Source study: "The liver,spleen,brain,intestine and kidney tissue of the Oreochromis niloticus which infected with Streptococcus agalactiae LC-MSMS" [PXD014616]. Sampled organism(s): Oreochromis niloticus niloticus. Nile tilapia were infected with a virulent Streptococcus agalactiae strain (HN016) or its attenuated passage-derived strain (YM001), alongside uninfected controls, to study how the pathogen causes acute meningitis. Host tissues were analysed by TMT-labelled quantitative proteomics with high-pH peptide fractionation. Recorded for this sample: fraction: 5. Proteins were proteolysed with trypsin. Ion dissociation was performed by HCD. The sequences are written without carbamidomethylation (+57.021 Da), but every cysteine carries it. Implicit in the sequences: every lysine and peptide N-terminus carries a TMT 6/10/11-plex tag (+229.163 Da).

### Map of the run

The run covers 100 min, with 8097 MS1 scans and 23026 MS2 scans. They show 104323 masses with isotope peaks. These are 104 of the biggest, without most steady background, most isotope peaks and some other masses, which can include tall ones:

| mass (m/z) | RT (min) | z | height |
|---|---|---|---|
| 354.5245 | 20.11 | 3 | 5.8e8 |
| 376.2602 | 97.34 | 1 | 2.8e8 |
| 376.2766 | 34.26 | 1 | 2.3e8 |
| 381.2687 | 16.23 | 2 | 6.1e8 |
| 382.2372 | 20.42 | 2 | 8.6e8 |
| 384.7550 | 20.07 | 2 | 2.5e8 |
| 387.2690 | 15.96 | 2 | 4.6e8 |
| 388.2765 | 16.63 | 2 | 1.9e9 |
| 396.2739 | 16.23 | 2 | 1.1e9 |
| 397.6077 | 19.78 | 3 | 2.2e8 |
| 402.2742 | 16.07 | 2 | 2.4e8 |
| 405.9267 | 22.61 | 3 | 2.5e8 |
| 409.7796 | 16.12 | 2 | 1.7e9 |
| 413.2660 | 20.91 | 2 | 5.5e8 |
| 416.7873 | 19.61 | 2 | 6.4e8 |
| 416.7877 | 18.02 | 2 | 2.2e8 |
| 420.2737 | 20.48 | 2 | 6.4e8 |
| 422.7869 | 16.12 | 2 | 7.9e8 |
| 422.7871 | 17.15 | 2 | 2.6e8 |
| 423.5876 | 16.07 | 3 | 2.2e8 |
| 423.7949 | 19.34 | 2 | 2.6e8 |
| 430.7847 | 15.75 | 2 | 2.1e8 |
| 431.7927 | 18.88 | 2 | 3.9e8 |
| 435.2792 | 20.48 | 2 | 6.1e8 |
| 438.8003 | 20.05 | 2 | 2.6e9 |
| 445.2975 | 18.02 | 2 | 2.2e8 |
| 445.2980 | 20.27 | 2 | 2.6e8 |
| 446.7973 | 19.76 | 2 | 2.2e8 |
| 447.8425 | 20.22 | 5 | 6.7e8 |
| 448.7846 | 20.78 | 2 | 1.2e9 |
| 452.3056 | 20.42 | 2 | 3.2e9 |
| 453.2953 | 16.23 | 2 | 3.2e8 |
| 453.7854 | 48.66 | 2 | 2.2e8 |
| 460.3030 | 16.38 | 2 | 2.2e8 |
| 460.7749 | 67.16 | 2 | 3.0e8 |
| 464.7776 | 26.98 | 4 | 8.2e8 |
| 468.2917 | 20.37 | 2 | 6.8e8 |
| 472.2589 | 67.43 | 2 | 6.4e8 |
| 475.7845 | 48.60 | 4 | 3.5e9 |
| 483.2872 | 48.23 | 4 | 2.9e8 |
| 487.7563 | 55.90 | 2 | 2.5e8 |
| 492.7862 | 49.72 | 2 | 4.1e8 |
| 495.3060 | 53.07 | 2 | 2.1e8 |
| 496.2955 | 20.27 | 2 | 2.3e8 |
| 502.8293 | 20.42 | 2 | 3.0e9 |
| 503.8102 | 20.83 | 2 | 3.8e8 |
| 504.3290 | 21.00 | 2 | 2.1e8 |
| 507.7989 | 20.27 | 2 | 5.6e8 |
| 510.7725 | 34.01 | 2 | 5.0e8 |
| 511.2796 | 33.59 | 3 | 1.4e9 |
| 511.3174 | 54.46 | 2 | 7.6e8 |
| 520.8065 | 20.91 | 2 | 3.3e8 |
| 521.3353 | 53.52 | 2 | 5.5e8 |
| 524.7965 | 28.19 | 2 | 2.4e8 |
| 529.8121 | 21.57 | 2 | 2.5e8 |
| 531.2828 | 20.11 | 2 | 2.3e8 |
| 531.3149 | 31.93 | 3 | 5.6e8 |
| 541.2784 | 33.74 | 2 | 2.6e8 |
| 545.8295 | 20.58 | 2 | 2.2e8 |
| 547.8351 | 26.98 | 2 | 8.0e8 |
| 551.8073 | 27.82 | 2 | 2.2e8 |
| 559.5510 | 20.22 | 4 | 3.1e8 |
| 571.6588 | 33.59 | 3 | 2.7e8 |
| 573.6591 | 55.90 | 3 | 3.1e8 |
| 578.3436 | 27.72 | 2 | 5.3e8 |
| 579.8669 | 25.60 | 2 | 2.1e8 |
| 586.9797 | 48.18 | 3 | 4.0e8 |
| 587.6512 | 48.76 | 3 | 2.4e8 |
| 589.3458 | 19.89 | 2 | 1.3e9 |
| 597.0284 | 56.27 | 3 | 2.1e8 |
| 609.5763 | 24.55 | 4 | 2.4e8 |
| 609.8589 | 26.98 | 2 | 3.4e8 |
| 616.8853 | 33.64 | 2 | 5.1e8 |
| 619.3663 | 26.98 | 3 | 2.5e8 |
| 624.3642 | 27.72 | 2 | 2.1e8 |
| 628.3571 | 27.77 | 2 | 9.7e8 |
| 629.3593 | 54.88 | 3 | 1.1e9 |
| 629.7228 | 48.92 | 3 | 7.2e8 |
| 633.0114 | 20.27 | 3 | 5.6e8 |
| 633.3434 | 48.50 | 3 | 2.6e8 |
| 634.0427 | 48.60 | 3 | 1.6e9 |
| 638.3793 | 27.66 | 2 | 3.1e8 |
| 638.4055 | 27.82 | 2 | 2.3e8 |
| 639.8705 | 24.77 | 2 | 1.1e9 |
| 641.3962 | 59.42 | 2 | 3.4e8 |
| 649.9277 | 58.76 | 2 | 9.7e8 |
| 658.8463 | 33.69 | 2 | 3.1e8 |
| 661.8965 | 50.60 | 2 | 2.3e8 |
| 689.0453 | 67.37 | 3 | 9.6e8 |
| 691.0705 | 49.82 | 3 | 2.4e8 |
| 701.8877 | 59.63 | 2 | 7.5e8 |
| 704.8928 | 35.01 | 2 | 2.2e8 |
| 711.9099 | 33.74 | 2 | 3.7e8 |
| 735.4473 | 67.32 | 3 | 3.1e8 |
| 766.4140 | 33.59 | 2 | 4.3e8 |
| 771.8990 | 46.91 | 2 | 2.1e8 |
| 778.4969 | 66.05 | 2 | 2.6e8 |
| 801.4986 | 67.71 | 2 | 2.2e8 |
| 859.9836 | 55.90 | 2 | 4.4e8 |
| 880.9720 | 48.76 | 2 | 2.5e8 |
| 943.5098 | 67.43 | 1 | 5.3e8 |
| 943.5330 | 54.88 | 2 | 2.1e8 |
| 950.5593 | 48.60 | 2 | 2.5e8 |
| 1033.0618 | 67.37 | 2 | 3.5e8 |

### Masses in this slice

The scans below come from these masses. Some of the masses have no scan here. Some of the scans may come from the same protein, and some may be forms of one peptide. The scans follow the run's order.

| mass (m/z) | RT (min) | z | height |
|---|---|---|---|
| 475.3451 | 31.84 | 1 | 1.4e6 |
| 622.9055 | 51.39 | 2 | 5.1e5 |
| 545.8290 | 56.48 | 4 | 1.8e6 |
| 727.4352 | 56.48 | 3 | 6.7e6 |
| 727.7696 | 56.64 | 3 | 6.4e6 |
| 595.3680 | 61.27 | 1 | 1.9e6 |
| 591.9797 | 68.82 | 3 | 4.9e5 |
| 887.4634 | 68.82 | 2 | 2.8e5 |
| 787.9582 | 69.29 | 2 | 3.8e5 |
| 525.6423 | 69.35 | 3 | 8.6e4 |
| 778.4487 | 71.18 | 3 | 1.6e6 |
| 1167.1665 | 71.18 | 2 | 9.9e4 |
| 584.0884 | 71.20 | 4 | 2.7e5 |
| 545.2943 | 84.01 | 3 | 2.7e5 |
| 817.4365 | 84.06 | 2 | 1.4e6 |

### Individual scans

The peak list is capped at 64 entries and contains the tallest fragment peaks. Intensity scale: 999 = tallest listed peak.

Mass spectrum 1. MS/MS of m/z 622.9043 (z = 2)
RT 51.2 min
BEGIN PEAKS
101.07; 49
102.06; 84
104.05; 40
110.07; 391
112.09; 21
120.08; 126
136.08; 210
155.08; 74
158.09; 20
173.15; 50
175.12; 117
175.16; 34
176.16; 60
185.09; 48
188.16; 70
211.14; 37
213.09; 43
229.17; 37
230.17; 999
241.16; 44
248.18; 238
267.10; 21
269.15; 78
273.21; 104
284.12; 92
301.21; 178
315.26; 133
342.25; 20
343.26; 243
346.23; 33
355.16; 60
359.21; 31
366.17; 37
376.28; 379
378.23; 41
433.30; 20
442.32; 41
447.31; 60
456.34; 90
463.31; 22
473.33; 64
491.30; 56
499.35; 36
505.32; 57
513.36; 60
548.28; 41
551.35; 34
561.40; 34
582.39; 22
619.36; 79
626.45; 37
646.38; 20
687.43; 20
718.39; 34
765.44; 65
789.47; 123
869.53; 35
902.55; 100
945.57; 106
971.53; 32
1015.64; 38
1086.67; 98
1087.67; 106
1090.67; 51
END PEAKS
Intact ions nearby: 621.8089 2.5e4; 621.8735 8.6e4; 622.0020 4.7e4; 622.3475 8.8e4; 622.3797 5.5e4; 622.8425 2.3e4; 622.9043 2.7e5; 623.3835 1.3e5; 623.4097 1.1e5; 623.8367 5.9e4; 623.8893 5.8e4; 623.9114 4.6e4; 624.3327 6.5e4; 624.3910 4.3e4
Peak annotations:
imm E	102.06
tag ion	230.17
a1	315.26
b1	343.26
y1	376.28
b2	456.34
y2	505.32
b3	513.36
y3	619.36
b4	626.45
y5	789.47
b6	869.53
y6	902.55
Candidate: LIGINEK - 75% or anything else - 25%

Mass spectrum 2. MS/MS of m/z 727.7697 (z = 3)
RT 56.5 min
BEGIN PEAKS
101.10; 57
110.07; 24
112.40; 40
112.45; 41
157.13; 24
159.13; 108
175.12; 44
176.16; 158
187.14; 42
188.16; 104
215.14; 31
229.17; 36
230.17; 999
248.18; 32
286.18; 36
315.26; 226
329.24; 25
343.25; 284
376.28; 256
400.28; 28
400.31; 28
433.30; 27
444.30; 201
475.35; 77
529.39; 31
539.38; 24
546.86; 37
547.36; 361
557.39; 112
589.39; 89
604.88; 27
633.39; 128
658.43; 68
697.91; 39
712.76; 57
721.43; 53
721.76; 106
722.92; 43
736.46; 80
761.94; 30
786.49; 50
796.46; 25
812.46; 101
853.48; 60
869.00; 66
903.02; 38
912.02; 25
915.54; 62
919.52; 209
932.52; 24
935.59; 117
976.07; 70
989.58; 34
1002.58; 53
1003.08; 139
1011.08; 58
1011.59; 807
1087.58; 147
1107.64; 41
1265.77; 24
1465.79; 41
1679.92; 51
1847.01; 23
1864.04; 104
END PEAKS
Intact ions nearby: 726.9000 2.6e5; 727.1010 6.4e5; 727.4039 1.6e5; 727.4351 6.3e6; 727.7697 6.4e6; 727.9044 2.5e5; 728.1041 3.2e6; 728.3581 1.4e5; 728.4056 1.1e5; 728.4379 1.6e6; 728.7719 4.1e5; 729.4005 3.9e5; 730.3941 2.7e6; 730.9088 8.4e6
Peak annotations:
int TI-CO	187.14
int TI	215.14
tag ion	230.17
a1	315.26
b1	343.25
y1	376.28
b2	444.30
y2	475.35
a3	529.39
b3-H2O	539.38
y5^2+	547.36
b3	557.39
y3	589.39
y6^2+	604.88
y7^2+	633.39
b4	658.43
y8^2+	697.91
prec-H2O^3+	721.43
prec-NH3^3+	721.76
b9^2+	722.92
y4	736.46
y9^2+	761.94
b5	786.49
b10^2+	796.46
y10^2+	812.46
b11^2+	853.48
y11^2+	869.00
b12^2+	903.02
b6	915.54
y12^2+	919.52
b8	1087.58
y7	1265.77
Candidate: ITITQEGDKFNVK at M+1 - 99%

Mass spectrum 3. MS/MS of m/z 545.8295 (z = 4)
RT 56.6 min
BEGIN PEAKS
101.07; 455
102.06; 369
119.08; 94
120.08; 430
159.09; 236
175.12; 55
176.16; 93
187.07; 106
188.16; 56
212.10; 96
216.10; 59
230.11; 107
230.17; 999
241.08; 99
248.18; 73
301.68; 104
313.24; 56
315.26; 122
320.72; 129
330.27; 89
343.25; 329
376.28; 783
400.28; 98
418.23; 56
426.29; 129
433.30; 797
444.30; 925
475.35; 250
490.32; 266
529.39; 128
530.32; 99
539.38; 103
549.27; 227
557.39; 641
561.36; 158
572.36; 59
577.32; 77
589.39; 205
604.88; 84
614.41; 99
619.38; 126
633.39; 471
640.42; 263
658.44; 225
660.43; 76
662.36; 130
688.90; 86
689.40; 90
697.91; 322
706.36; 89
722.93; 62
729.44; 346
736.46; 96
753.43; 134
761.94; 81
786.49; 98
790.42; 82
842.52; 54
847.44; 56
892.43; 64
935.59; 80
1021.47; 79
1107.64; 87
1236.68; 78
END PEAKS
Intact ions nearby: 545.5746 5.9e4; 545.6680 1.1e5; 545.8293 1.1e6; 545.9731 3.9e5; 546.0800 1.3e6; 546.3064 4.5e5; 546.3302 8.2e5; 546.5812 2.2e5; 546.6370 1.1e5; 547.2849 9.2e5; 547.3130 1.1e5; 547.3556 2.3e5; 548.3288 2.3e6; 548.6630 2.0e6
Peak annotations:
imm Q	101.07
imm E	102.06
imm F	120.08
int EG	187.07
int TQ-H2O	212.10
int TQ	230.11
tag ion	230.17
a1	315.26
b1	343.25
y1	376.28
b2-H2O	426.29
b2	444.30
y2	475.35
a3	529.39
int GDK	530.32
b3-H2O	539.38
b3	557.39
y3-NH3	572.36
y3	589.39
y6^2+	604.88
int KFN	619.38
y7^2+	633.39
b4-H2O	640.42
b4	658.44
y8-H2O^2+	688.90
y8-NH3^2+	689.40
y8^2+	697.91
b9^2+	722.93
y4	736.46
y9-NH3^2+	753.43
y9^2+	761.94
b5	786.49
Candidate: ITITQEGDKFNVK - 99%

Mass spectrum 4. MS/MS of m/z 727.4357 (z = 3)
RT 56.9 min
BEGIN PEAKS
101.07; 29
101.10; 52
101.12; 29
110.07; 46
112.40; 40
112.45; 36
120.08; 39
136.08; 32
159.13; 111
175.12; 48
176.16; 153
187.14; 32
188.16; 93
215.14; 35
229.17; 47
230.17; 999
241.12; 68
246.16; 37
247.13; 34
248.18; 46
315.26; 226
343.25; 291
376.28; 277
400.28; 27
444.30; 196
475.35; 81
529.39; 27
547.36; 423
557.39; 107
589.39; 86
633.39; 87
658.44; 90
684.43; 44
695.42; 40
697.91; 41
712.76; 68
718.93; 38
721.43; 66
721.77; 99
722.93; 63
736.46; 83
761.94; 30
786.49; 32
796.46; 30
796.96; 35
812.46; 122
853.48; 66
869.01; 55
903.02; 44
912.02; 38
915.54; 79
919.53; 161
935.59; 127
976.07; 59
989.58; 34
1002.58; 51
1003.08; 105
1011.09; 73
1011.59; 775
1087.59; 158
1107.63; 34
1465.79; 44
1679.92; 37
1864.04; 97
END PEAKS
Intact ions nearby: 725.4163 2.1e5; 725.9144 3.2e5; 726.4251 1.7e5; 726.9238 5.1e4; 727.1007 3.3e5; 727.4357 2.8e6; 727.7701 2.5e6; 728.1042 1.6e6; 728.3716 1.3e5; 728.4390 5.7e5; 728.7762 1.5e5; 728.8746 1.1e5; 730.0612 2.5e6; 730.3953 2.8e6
Same neutral mass as scan 3, in a different charge state and at about the same time. Recurring here: scan 3's b9^2+, y1, y2, y3, y4, y7^2+, y8^2+ and y9^2+.
Peak annotations:
imm Q	101.07
imm F	120.08
int TI-CO	187.14
int TI	215.14
tag ion	230.17
a1	315.26
b1	343.25
y1	376.28
b2	444.30
y2	475.35
a3	529.39
y5^2+	547.36
b3	557.39
y3	589.39
y7^2+	633.39
b4	658.44
y8^2+	697.91
prec-H2O^3+	721.43
prec-NH3^3+	721.77
b9^2+	722.93
y4	736.46
y9^2+	761.94
b5	786.49
b10^2+	796.46
b10^2+ iso1	796.96
y10^2+	812.46
b11^2+	853.48
y11^2+	869.01
b12^2+	903.02
b6	915.54
y12^2+	919.53
b8	1087.59
Candidate: ITITQEGDKFNVK - 99%

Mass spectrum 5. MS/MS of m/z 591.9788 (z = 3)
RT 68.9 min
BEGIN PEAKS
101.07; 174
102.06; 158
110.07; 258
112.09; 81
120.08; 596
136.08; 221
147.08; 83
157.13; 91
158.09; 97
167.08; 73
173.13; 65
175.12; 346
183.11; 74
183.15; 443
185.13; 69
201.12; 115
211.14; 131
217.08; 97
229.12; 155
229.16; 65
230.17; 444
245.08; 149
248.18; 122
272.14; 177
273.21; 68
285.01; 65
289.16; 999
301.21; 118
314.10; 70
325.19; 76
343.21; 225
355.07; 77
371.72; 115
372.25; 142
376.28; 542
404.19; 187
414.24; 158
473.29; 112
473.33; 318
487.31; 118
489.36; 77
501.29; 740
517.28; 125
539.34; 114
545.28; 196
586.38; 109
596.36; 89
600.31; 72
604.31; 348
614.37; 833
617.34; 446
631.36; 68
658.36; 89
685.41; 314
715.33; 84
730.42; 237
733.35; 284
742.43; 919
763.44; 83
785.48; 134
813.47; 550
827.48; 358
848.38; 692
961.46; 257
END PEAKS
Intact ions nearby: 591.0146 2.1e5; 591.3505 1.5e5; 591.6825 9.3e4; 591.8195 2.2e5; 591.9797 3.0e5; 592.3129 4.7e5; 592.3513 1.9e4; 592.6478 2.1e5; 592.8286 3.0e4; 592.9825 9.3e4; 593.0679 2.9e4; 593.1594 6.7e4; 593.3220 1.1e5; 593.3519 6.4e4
Peak annotations:
imm E	102.06
imm R-NH3	112.09
int LA-CO	157.13
y1-NH3	158.09
int SL-CO	173.13
y1	175.12
int SL-H2O	183.11
int LA	185.13
int SL	201.12
int ES	217.08
int LD	229.12
tag ion	230.17
int DE	245.08
y2-NH3	272.14
a1	273.21
y2	289.16
b1	301.21
b2	372.25
y3	404.19
a3	473.29
b3	501.29
y4	517.28
a4	586.38
b4-H2O	596.36
y5	604.31
b4	614.37
b5	685.41
y6-H2O	715.33
y6	733.35
b6	742.43
a7	785.48
b7	813.47
y7	848.38
y8	961.46
Candidate: AAELAGALDESLN(+0.98)NR - 99%

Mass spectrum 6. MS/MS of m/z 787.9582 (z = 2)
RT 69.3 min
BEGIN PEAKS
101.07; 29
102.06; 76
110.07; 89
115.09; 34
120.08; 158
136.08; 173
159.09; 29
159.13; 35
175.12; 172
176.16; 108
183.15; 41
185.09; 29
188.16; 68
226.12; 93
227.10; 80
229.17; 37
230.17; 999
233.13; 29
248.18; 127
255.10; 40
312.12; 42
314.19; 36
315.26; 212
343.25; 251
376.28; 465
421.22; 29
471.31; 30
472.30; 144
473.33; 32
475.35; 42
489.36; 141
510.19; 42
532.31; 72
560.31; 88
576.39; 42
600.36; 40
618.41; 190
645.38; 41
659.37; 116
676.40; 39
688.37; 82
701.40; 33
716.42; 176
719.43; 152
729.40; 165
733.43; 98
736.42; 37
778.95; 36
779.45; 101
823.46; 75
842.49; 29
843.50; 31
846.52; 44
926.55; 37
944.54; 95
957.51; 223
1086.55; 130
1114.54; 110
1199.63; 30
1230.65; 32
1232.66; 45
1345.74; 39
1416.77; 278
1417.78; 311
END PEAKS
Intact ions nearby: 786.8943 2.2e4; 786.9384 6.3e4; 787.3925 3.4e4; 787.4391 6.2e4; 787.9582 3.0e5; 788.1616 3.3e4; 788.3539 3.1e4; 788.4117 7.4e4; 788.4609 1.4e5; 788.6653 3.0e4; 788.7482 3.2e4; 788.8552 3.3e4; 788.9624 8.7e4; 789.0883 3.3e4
Peak annotations:
imm Q	101.07
imm E	102.06
tag ion	230.17
a1	315.26
b1	343.25
y1	376.28
b2	472.30
y2	489.36
b3	600.36
y3	618.41
a4	701.40
b4	729.40
y4	733.43
prec-H2O^2+	778.95
prec-NH3^2+	779.45
b5	842.49
b5 iso1	843.50
y5	846.52
b6	957.51
b7	1086.55
b8	1199.63
y8	1232.66
Candidate: LEQEIDELK - 99%

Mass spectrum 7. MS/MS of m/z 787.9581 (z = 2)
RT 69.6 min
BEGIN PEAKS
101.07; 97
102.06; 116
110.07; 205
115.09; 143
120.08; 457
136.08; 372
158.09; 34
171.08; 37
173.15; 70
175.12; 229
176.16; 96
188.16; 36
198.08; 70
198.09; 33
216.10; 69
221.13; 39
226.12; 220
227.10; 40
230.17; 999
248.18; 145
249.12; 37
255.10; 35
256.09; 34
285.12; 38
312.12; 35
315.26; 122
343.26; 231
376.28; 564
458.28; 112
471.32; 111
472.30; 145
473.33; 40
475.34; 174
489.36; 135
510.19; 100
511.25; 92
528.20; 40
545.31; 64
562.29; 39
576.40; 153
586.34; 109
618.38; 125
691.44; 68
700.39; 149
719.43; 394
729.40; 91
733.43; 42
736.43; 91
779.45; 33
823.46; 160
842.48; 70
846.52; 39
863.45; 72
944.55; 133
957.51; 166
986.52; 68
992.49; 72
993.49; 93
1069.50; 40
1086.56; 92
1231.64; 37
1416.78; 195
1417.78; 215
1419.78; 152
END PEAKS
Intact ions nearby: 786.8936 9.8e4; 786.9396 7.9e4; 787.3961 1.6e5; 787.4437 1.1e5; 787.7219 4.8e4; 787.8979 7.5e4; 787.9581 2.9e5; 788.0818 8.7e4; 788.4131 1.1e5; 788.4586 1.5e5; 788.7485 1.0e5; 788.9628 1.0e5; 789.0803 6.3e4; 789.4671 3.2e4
Same precursor as scan 6 and at about the same time. Recurring here: that scan's b4, b5, b6, b7, y1, y2, y4 and y5.
Peak annotations:
imm Q	101.07
imm E	102.06
tag ion	230.17
a1	315.26
b1	343.26
y1	376.28
b2	472.30
y2	489.36
b4	729.40
y4	733.43
b5	842.48
y5	846.52
b6	957.51
b7	1086.56
Candidate: LEQEIDELK - 99%

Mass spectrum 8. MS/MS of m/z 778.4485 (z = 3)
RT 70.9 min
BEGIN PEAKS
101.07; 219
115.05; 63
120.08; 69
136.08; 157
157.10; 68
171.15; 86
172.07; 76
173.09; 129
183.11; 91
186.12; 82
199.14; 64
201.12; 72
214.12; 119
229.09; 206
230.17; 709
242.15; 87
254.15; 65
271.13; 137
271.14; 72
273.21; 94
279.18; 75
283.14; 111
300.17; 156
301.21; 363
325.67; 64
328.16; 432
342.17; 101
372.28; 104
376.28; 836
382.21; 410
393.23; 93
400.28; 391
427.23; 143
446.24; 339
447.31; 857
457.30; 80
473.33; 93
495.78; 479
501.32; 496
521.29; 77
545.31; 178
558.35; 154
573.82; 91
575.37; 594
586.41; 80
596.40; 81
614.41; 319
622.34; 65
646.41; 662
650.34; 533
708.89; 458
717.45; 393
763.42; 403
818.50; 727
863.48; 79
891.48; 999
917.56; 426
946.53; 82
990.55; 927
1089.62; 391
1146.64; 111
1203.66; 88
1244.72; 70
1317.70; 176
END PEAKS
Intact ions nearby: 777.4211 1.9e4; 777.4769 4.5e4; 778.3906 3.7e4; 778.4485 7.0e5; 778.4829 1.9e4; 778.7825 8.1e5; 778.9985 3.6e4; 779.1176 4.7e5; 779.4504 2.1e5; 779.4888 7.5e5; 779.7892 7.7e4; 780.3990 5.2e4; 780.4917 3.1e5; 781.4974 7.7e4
Peak annotations:
imm Q	101.07
int GG	115.05
imm Y	136.08
int VG	157.10
int VV-CO	171.15
int GN	172.07
int TA	173.09
int VT-H2O	183.11
int NV-CO	186.12
int VV	199.14
int VT	201.12
int NV	214.12
int GGN	229.09
tag ion	230.17
int LQ	242.15
int GNV	271.14
int VGGN	328.16
y1	376.28
b1	393.23
y2	447.31
b2	521.29
y3-NH3	558.35
y3	575.37
a3	622.34
y4	646.41
b3	650.34
y5	717.45
b4	763.42
y6	818.50
a5	863.48
b5	891.48
y7	917.56
b6	990.55
b7	1089.62
b8	1146.64
b9	1203.66
y11	1244.72
b10	1317.70
Candidate: YQELQVVGGNVVTAAQAK - 99%

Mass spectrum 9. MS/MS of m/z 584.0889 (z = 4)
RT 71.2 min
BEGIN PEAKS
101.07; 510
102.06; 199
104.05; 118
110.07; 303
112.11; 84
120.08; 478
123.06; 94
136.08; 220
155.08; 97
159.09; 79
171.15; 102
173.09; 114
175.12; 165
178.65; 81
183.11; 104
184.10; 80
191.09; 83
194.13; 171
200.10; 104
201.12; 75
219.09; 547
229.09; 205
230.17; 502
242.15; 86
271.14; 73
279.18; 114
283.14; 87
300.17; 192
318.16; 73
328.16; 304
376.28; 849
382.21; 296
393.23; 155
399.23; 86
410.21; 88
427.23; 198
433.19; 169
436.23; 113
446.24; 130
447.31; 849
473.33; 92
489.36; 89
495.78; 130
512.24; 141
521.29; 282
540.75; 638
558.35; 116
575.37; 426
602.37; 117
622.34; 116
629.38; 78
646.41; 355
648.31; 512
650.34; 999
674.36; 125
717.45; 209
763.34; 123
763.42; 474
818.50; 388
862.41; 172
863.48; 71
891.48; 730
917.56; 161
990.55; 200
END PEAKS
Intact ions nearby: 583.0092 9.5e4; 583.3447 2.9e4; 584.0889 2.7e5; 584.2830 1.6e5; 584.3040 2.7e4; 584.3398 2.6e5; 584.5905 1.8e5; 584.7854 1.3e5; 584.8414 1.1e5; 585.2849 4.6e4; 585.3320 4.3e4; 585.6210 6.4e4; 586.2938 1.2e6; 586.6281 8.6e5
The same neutral mass as scan 8, at another charge and at about the same time. Recurring here: that scan's b6, y1, y2, y3, y4, y5, y6 and y7.
Peak annotations:
imm Q	101.07
imm E	102.06
imm Y	136.08
int TA-H2O	155.08
int TA	173.09
int VT-H2O	183.11
int AQ	200.10
int VT	201.12
int GGN	229.09
tag ion	230.17
int LQ	242.15
int GNV	271.14
int VGGN	328.16
y1	376.28
b1	393.23
y2	447.31
b2	521.29
y3-NH3	558.35
y3	575.37
a3	622.34
y4-NH3	629.38
y4	646.41
b3	650.34
y5	717.45
b4	763.42
y6	818.50
a5	863.48
b5	891.48
y7	917.56
b6	990.55
Candidate: YQELQVVGGNVVTAAQAK - 99%

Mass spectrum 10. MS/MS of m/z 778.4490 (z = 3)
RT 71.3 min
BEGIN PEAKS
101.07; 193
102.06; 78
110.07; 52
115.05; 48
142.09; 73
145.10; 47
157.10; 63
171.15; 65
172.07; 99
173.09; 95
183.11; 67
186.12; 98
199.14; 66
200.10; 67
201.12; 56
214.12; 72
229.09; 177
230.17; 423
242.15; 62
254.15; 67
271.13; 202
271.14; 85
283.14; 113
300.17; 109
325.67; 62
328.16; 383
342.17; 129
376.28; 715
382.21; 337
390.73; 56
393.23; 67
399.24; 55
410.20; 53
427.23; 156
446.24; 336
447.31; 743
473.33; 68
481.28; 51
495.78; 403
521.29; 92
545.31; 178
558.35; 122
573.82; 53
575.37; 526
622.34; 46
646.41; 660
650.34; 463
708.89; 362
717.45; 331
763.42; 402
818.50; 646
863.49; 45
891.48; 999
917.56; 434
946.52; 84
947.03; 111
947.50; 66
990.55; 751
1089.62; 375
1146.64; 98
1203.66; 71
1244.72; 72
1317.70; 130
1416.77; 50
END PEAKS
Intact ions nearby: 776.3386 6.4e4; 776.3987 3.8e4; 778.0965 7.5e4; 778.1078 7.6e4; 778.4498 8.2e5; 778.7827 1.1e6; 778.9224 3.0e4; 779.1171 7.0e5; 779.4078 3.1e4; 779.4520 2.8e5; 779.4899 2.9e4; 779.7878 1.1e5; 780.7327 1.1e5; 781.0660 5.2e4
The same neutral mass as scan 9, in a different charge state and at about the same time. The peaks in common include that scan's b6, y1, y2, y3, y4, y5, y6 and y7.
Peak annotations:
imm Q	101.07
imm E	102.06
int GG	115.05
int TA-CO	145.10
int VG	157.10
int VV-CO	171.15
int GN	172.07
int TA	173.09
int VT-H2O	183.11
int NV-CO	186.12
int VV	199.14
int AQ	200.10
int VT	201.12
int NV	214.12
int GGN	229.09
tag ion	230.17
int LQ	242.15
int GNV	271.14
int VGGN	328.16
y1	376.28
b1	393.23
y2	447.31
b2	521.29
y3-NH3	558.35
y3	575.37
a3	622.34
y4	646.41
b3	650.34
y5	717.45
b4	763.42
y6	818.50
a5	863.49
b5	891.48
y7	917.56
b6	990.55
b7	1089.62
b8	1146.64
b9	1203.66
y11	1244.72
b10	1317.70
b11	1416.77
Candidate: YQELQVVGGNVVTAAQAK - 99%

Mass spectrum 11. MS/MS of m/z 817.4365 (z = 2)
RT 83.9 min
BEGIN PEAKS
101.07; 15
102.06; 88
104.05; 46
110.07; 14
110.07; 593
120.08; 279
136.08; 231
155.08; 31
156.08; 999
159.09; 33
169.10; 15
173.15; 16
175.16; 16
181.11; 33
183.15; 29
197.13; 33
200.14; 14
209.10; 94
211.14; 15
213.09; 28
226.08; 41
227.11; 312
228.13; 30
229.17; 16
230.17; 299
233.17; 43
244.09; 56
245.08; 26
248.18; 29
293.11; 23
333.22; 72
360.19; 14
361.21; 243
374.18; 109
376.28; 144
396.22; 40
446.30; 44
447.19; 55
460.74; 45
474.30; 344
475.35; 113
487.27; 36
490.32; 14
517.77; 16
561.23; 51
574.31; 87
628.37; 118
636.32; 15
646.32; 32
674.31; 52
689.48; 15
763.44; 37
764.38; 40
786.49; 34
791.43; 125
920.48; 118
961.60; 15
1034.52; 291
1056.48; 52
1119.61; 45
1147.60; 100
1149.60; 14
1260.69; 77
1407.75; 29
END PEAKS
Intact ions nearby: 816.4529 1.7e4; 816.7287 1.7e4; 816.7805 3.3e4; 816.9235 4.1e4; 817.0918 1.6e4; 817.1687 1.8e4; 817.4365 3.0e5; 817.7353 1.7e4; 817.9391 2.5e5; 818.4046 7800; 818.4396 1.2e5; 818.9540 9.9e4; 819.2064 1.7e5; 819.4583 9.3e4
Peak annotations:
imm E	102.06
imm M	104.05
imm H	110.07
imm F	120.08
imm Y	136.08
int PG	155.08
y1	156.08
int LP-CO	183.15
int NL-CO	200.14
y2-H2O	209.10
int LP	211.14
int EN-H2O	226.08
y2	227.11
int NL	228.13
tag ion	230.17
int EN	244.09
int YE	293.11
a1	333.22
b1	361.21
y3	374.18
a2	446.30
int PGYE	447.19
b2	474.30
y4	487.27
int PGYEN	561.23
b4	628.37
int PGYENL	674.31
a5	763.44
b5	791.43
b6	920.48
b7	1034.52
a8	1119.61
b8	1147.60
b9	1260.69
b10	1407.75
Candidate: MLPGYENLLFAH - 99%

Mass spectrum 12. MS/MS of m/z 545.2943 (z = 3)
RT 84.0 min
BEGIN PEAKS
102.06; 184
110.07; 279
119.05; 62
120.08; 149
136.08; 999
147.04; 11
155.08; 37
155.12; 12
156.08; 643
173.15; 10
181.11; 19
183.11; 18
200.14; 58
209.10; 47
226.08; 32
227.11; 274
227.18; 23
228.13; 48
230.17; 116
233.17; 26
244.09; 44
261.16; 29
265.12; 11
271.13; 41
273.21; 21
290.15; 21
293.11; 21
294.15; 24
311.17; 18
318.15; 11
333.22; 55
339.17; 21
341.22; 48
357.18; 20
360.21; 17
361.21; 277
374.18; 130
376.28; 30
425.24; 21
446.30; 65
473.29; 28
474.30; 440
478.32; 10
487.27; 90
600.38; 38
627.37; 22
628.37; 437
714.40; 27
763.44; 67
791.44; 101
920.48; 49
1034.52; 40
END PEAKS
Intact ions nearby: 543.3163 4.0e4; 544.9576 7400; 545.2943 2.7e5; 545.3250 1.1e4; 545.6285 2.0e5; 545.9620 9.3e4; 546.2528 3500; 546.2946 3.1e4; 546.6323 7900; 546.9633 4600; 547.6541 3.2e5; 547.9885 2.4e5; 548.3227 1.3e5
Same neutral mass as scan 11, at another charge and at about the same time. Shared peaks include scan 11's b4, b5, b6, b7, y1, y2, y3 and y4.
Peak annotations:
imm E	102.06
imm H	110.07
imm F	120.08
imm Y	136.08
int PG	155.08
y1	156.08
int NL-CO	200.14
y2-H2O	209.10
int EN-H2O	226.08
y2	227.11
int LL	227.18
int NL	228.13
tag ion	230.17
int LF-CO	233.17
int EN	244.09
int LF	261.16
int YE-CO	265.12
int YE	293.11
int PGY	318.15
a1	333.22
int ENL-H2O	339.17
int NLL	341.22
int ENL	357.18
b1	361.21
y3	374.18
a2	446.30
b2	474.30
y4	487.27
b4	628.37
y6	714.40
a5	763.44
b5	791.44
b6	920.48
b7	1034.52
Candidate: MLPGYENLLFAH - 99%

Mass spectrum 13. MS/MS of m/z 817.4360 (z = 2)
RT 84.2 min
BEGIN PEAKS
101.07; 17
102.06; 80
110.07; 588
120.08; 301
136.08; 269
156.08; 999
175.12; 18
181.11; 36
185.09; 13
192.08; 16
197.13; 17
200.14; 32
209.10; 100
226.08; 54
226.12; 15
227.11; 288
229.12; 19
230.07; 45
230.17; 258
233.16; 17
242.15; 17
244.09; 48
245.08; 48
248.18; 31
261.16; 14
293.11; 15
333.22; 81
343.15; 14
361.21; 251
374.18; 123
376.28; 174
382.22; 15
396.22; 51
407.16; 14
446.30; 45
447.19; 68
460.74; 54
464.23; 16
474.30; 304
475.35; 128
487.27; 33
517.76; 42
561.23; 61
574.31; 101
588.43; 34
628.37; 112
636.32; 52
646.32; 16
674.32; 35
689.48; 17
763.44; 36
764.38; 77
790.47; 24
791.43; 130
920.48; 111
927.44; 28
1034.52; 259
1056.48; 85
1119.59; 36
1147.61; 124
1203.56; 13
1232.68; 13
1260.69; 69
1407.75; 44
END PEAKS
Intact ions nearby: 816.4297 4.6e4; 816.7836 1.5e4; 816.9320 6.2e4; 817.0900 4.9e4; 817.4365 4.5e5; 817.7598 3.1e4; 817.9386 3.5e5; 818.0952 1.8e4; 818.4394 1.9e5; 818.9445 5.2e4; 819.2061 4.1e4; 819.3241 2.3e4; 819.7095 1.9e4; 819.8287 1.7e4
Same precursor as scan 11 and at about the same time. The peaks in common include that scan's b7, b8, b9, b10, y1, y2, y3 and y4.
Peak annotations:
imm E	102.06
imm H	110.07
imm F	120.08
imm Y	136.08
y1	156.08
y2-H2O	209.10
int EN-H2O	226.08
y2	227.11
tag ion	230.17
int LF-CO	233.16
int EN	244.09
int LF	261.16
int YE	293.11
a1	333.22
b1	361.21
y3	374.18
int YEN	407.16
a2	446.30
int PGYE	447.19
b2	474.30
y4	487.27
int PGYEN	561.23
b4	628.37
int PGYENL	674.32
a5	763.44
b5	791.43
b6	920.48
b7	1034.52
b8	1147.61
b9	1260.69
b10	1407.75
Candidate: MLPGYENLLFAH - 99%

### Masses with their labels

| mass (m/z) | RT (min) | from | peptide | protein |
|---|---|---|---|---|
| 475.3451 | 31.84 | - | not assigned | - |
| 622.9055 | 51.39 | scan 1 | LIGINEK (uncertain) | ftr82, if the peptide is right |
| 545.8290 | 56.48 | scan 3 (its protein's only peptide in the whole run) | ITITQEGDKFNVK | FABP2 (rests on one peptide) |
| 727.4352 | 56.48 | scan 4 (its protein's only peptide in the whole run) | ITITQEGDKFNVK | FABP2 (rests on one peptide) |
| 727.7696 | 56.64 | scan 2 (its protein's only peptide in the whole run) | ITITQEGDKFNVK at M+1 | FABP2 (rests on one peptide) |
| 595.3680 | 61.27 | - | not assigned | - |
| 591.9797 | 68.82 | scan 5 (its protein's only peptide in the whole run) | AAELAGALDESLN(+0.98)NR | NAA15 (rests on one peptide) |
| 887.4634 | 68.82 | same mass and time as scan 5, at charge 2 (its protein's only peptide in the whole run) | AAELAGALDESLN(+0.98)NR | NAA15 (rests on one peptide) |
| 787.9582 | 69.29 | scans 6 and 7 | LEQEIDELK | ftr82 |
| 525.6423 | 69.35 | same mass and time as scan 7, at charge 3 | LEQEIDELK | ftr82 |
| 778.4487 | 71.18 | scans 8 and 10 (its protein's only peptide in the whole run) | YQELQVVGGNVVTAAQAK | IMPDH (rests on one peptide) |
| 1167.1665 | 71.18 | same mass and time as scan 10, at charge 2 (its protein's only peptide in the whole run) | YQELQVVGGNVVTAAQAK | IMPDH (rests on one peptide) |
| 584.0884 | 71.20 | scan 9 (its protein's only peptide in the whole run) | YQELQVVGGNVVTAAQAK | IMPDH (rests on one peptide) |
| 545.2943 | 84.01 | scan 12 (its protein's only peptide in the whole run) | MLPGYENLLFAH | PLBD1 (rests on one peptide) |
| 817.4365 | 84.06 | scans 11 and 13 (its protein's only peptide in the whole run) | MLPGYENLLFAH | PLBD1 (rests on one peptide) |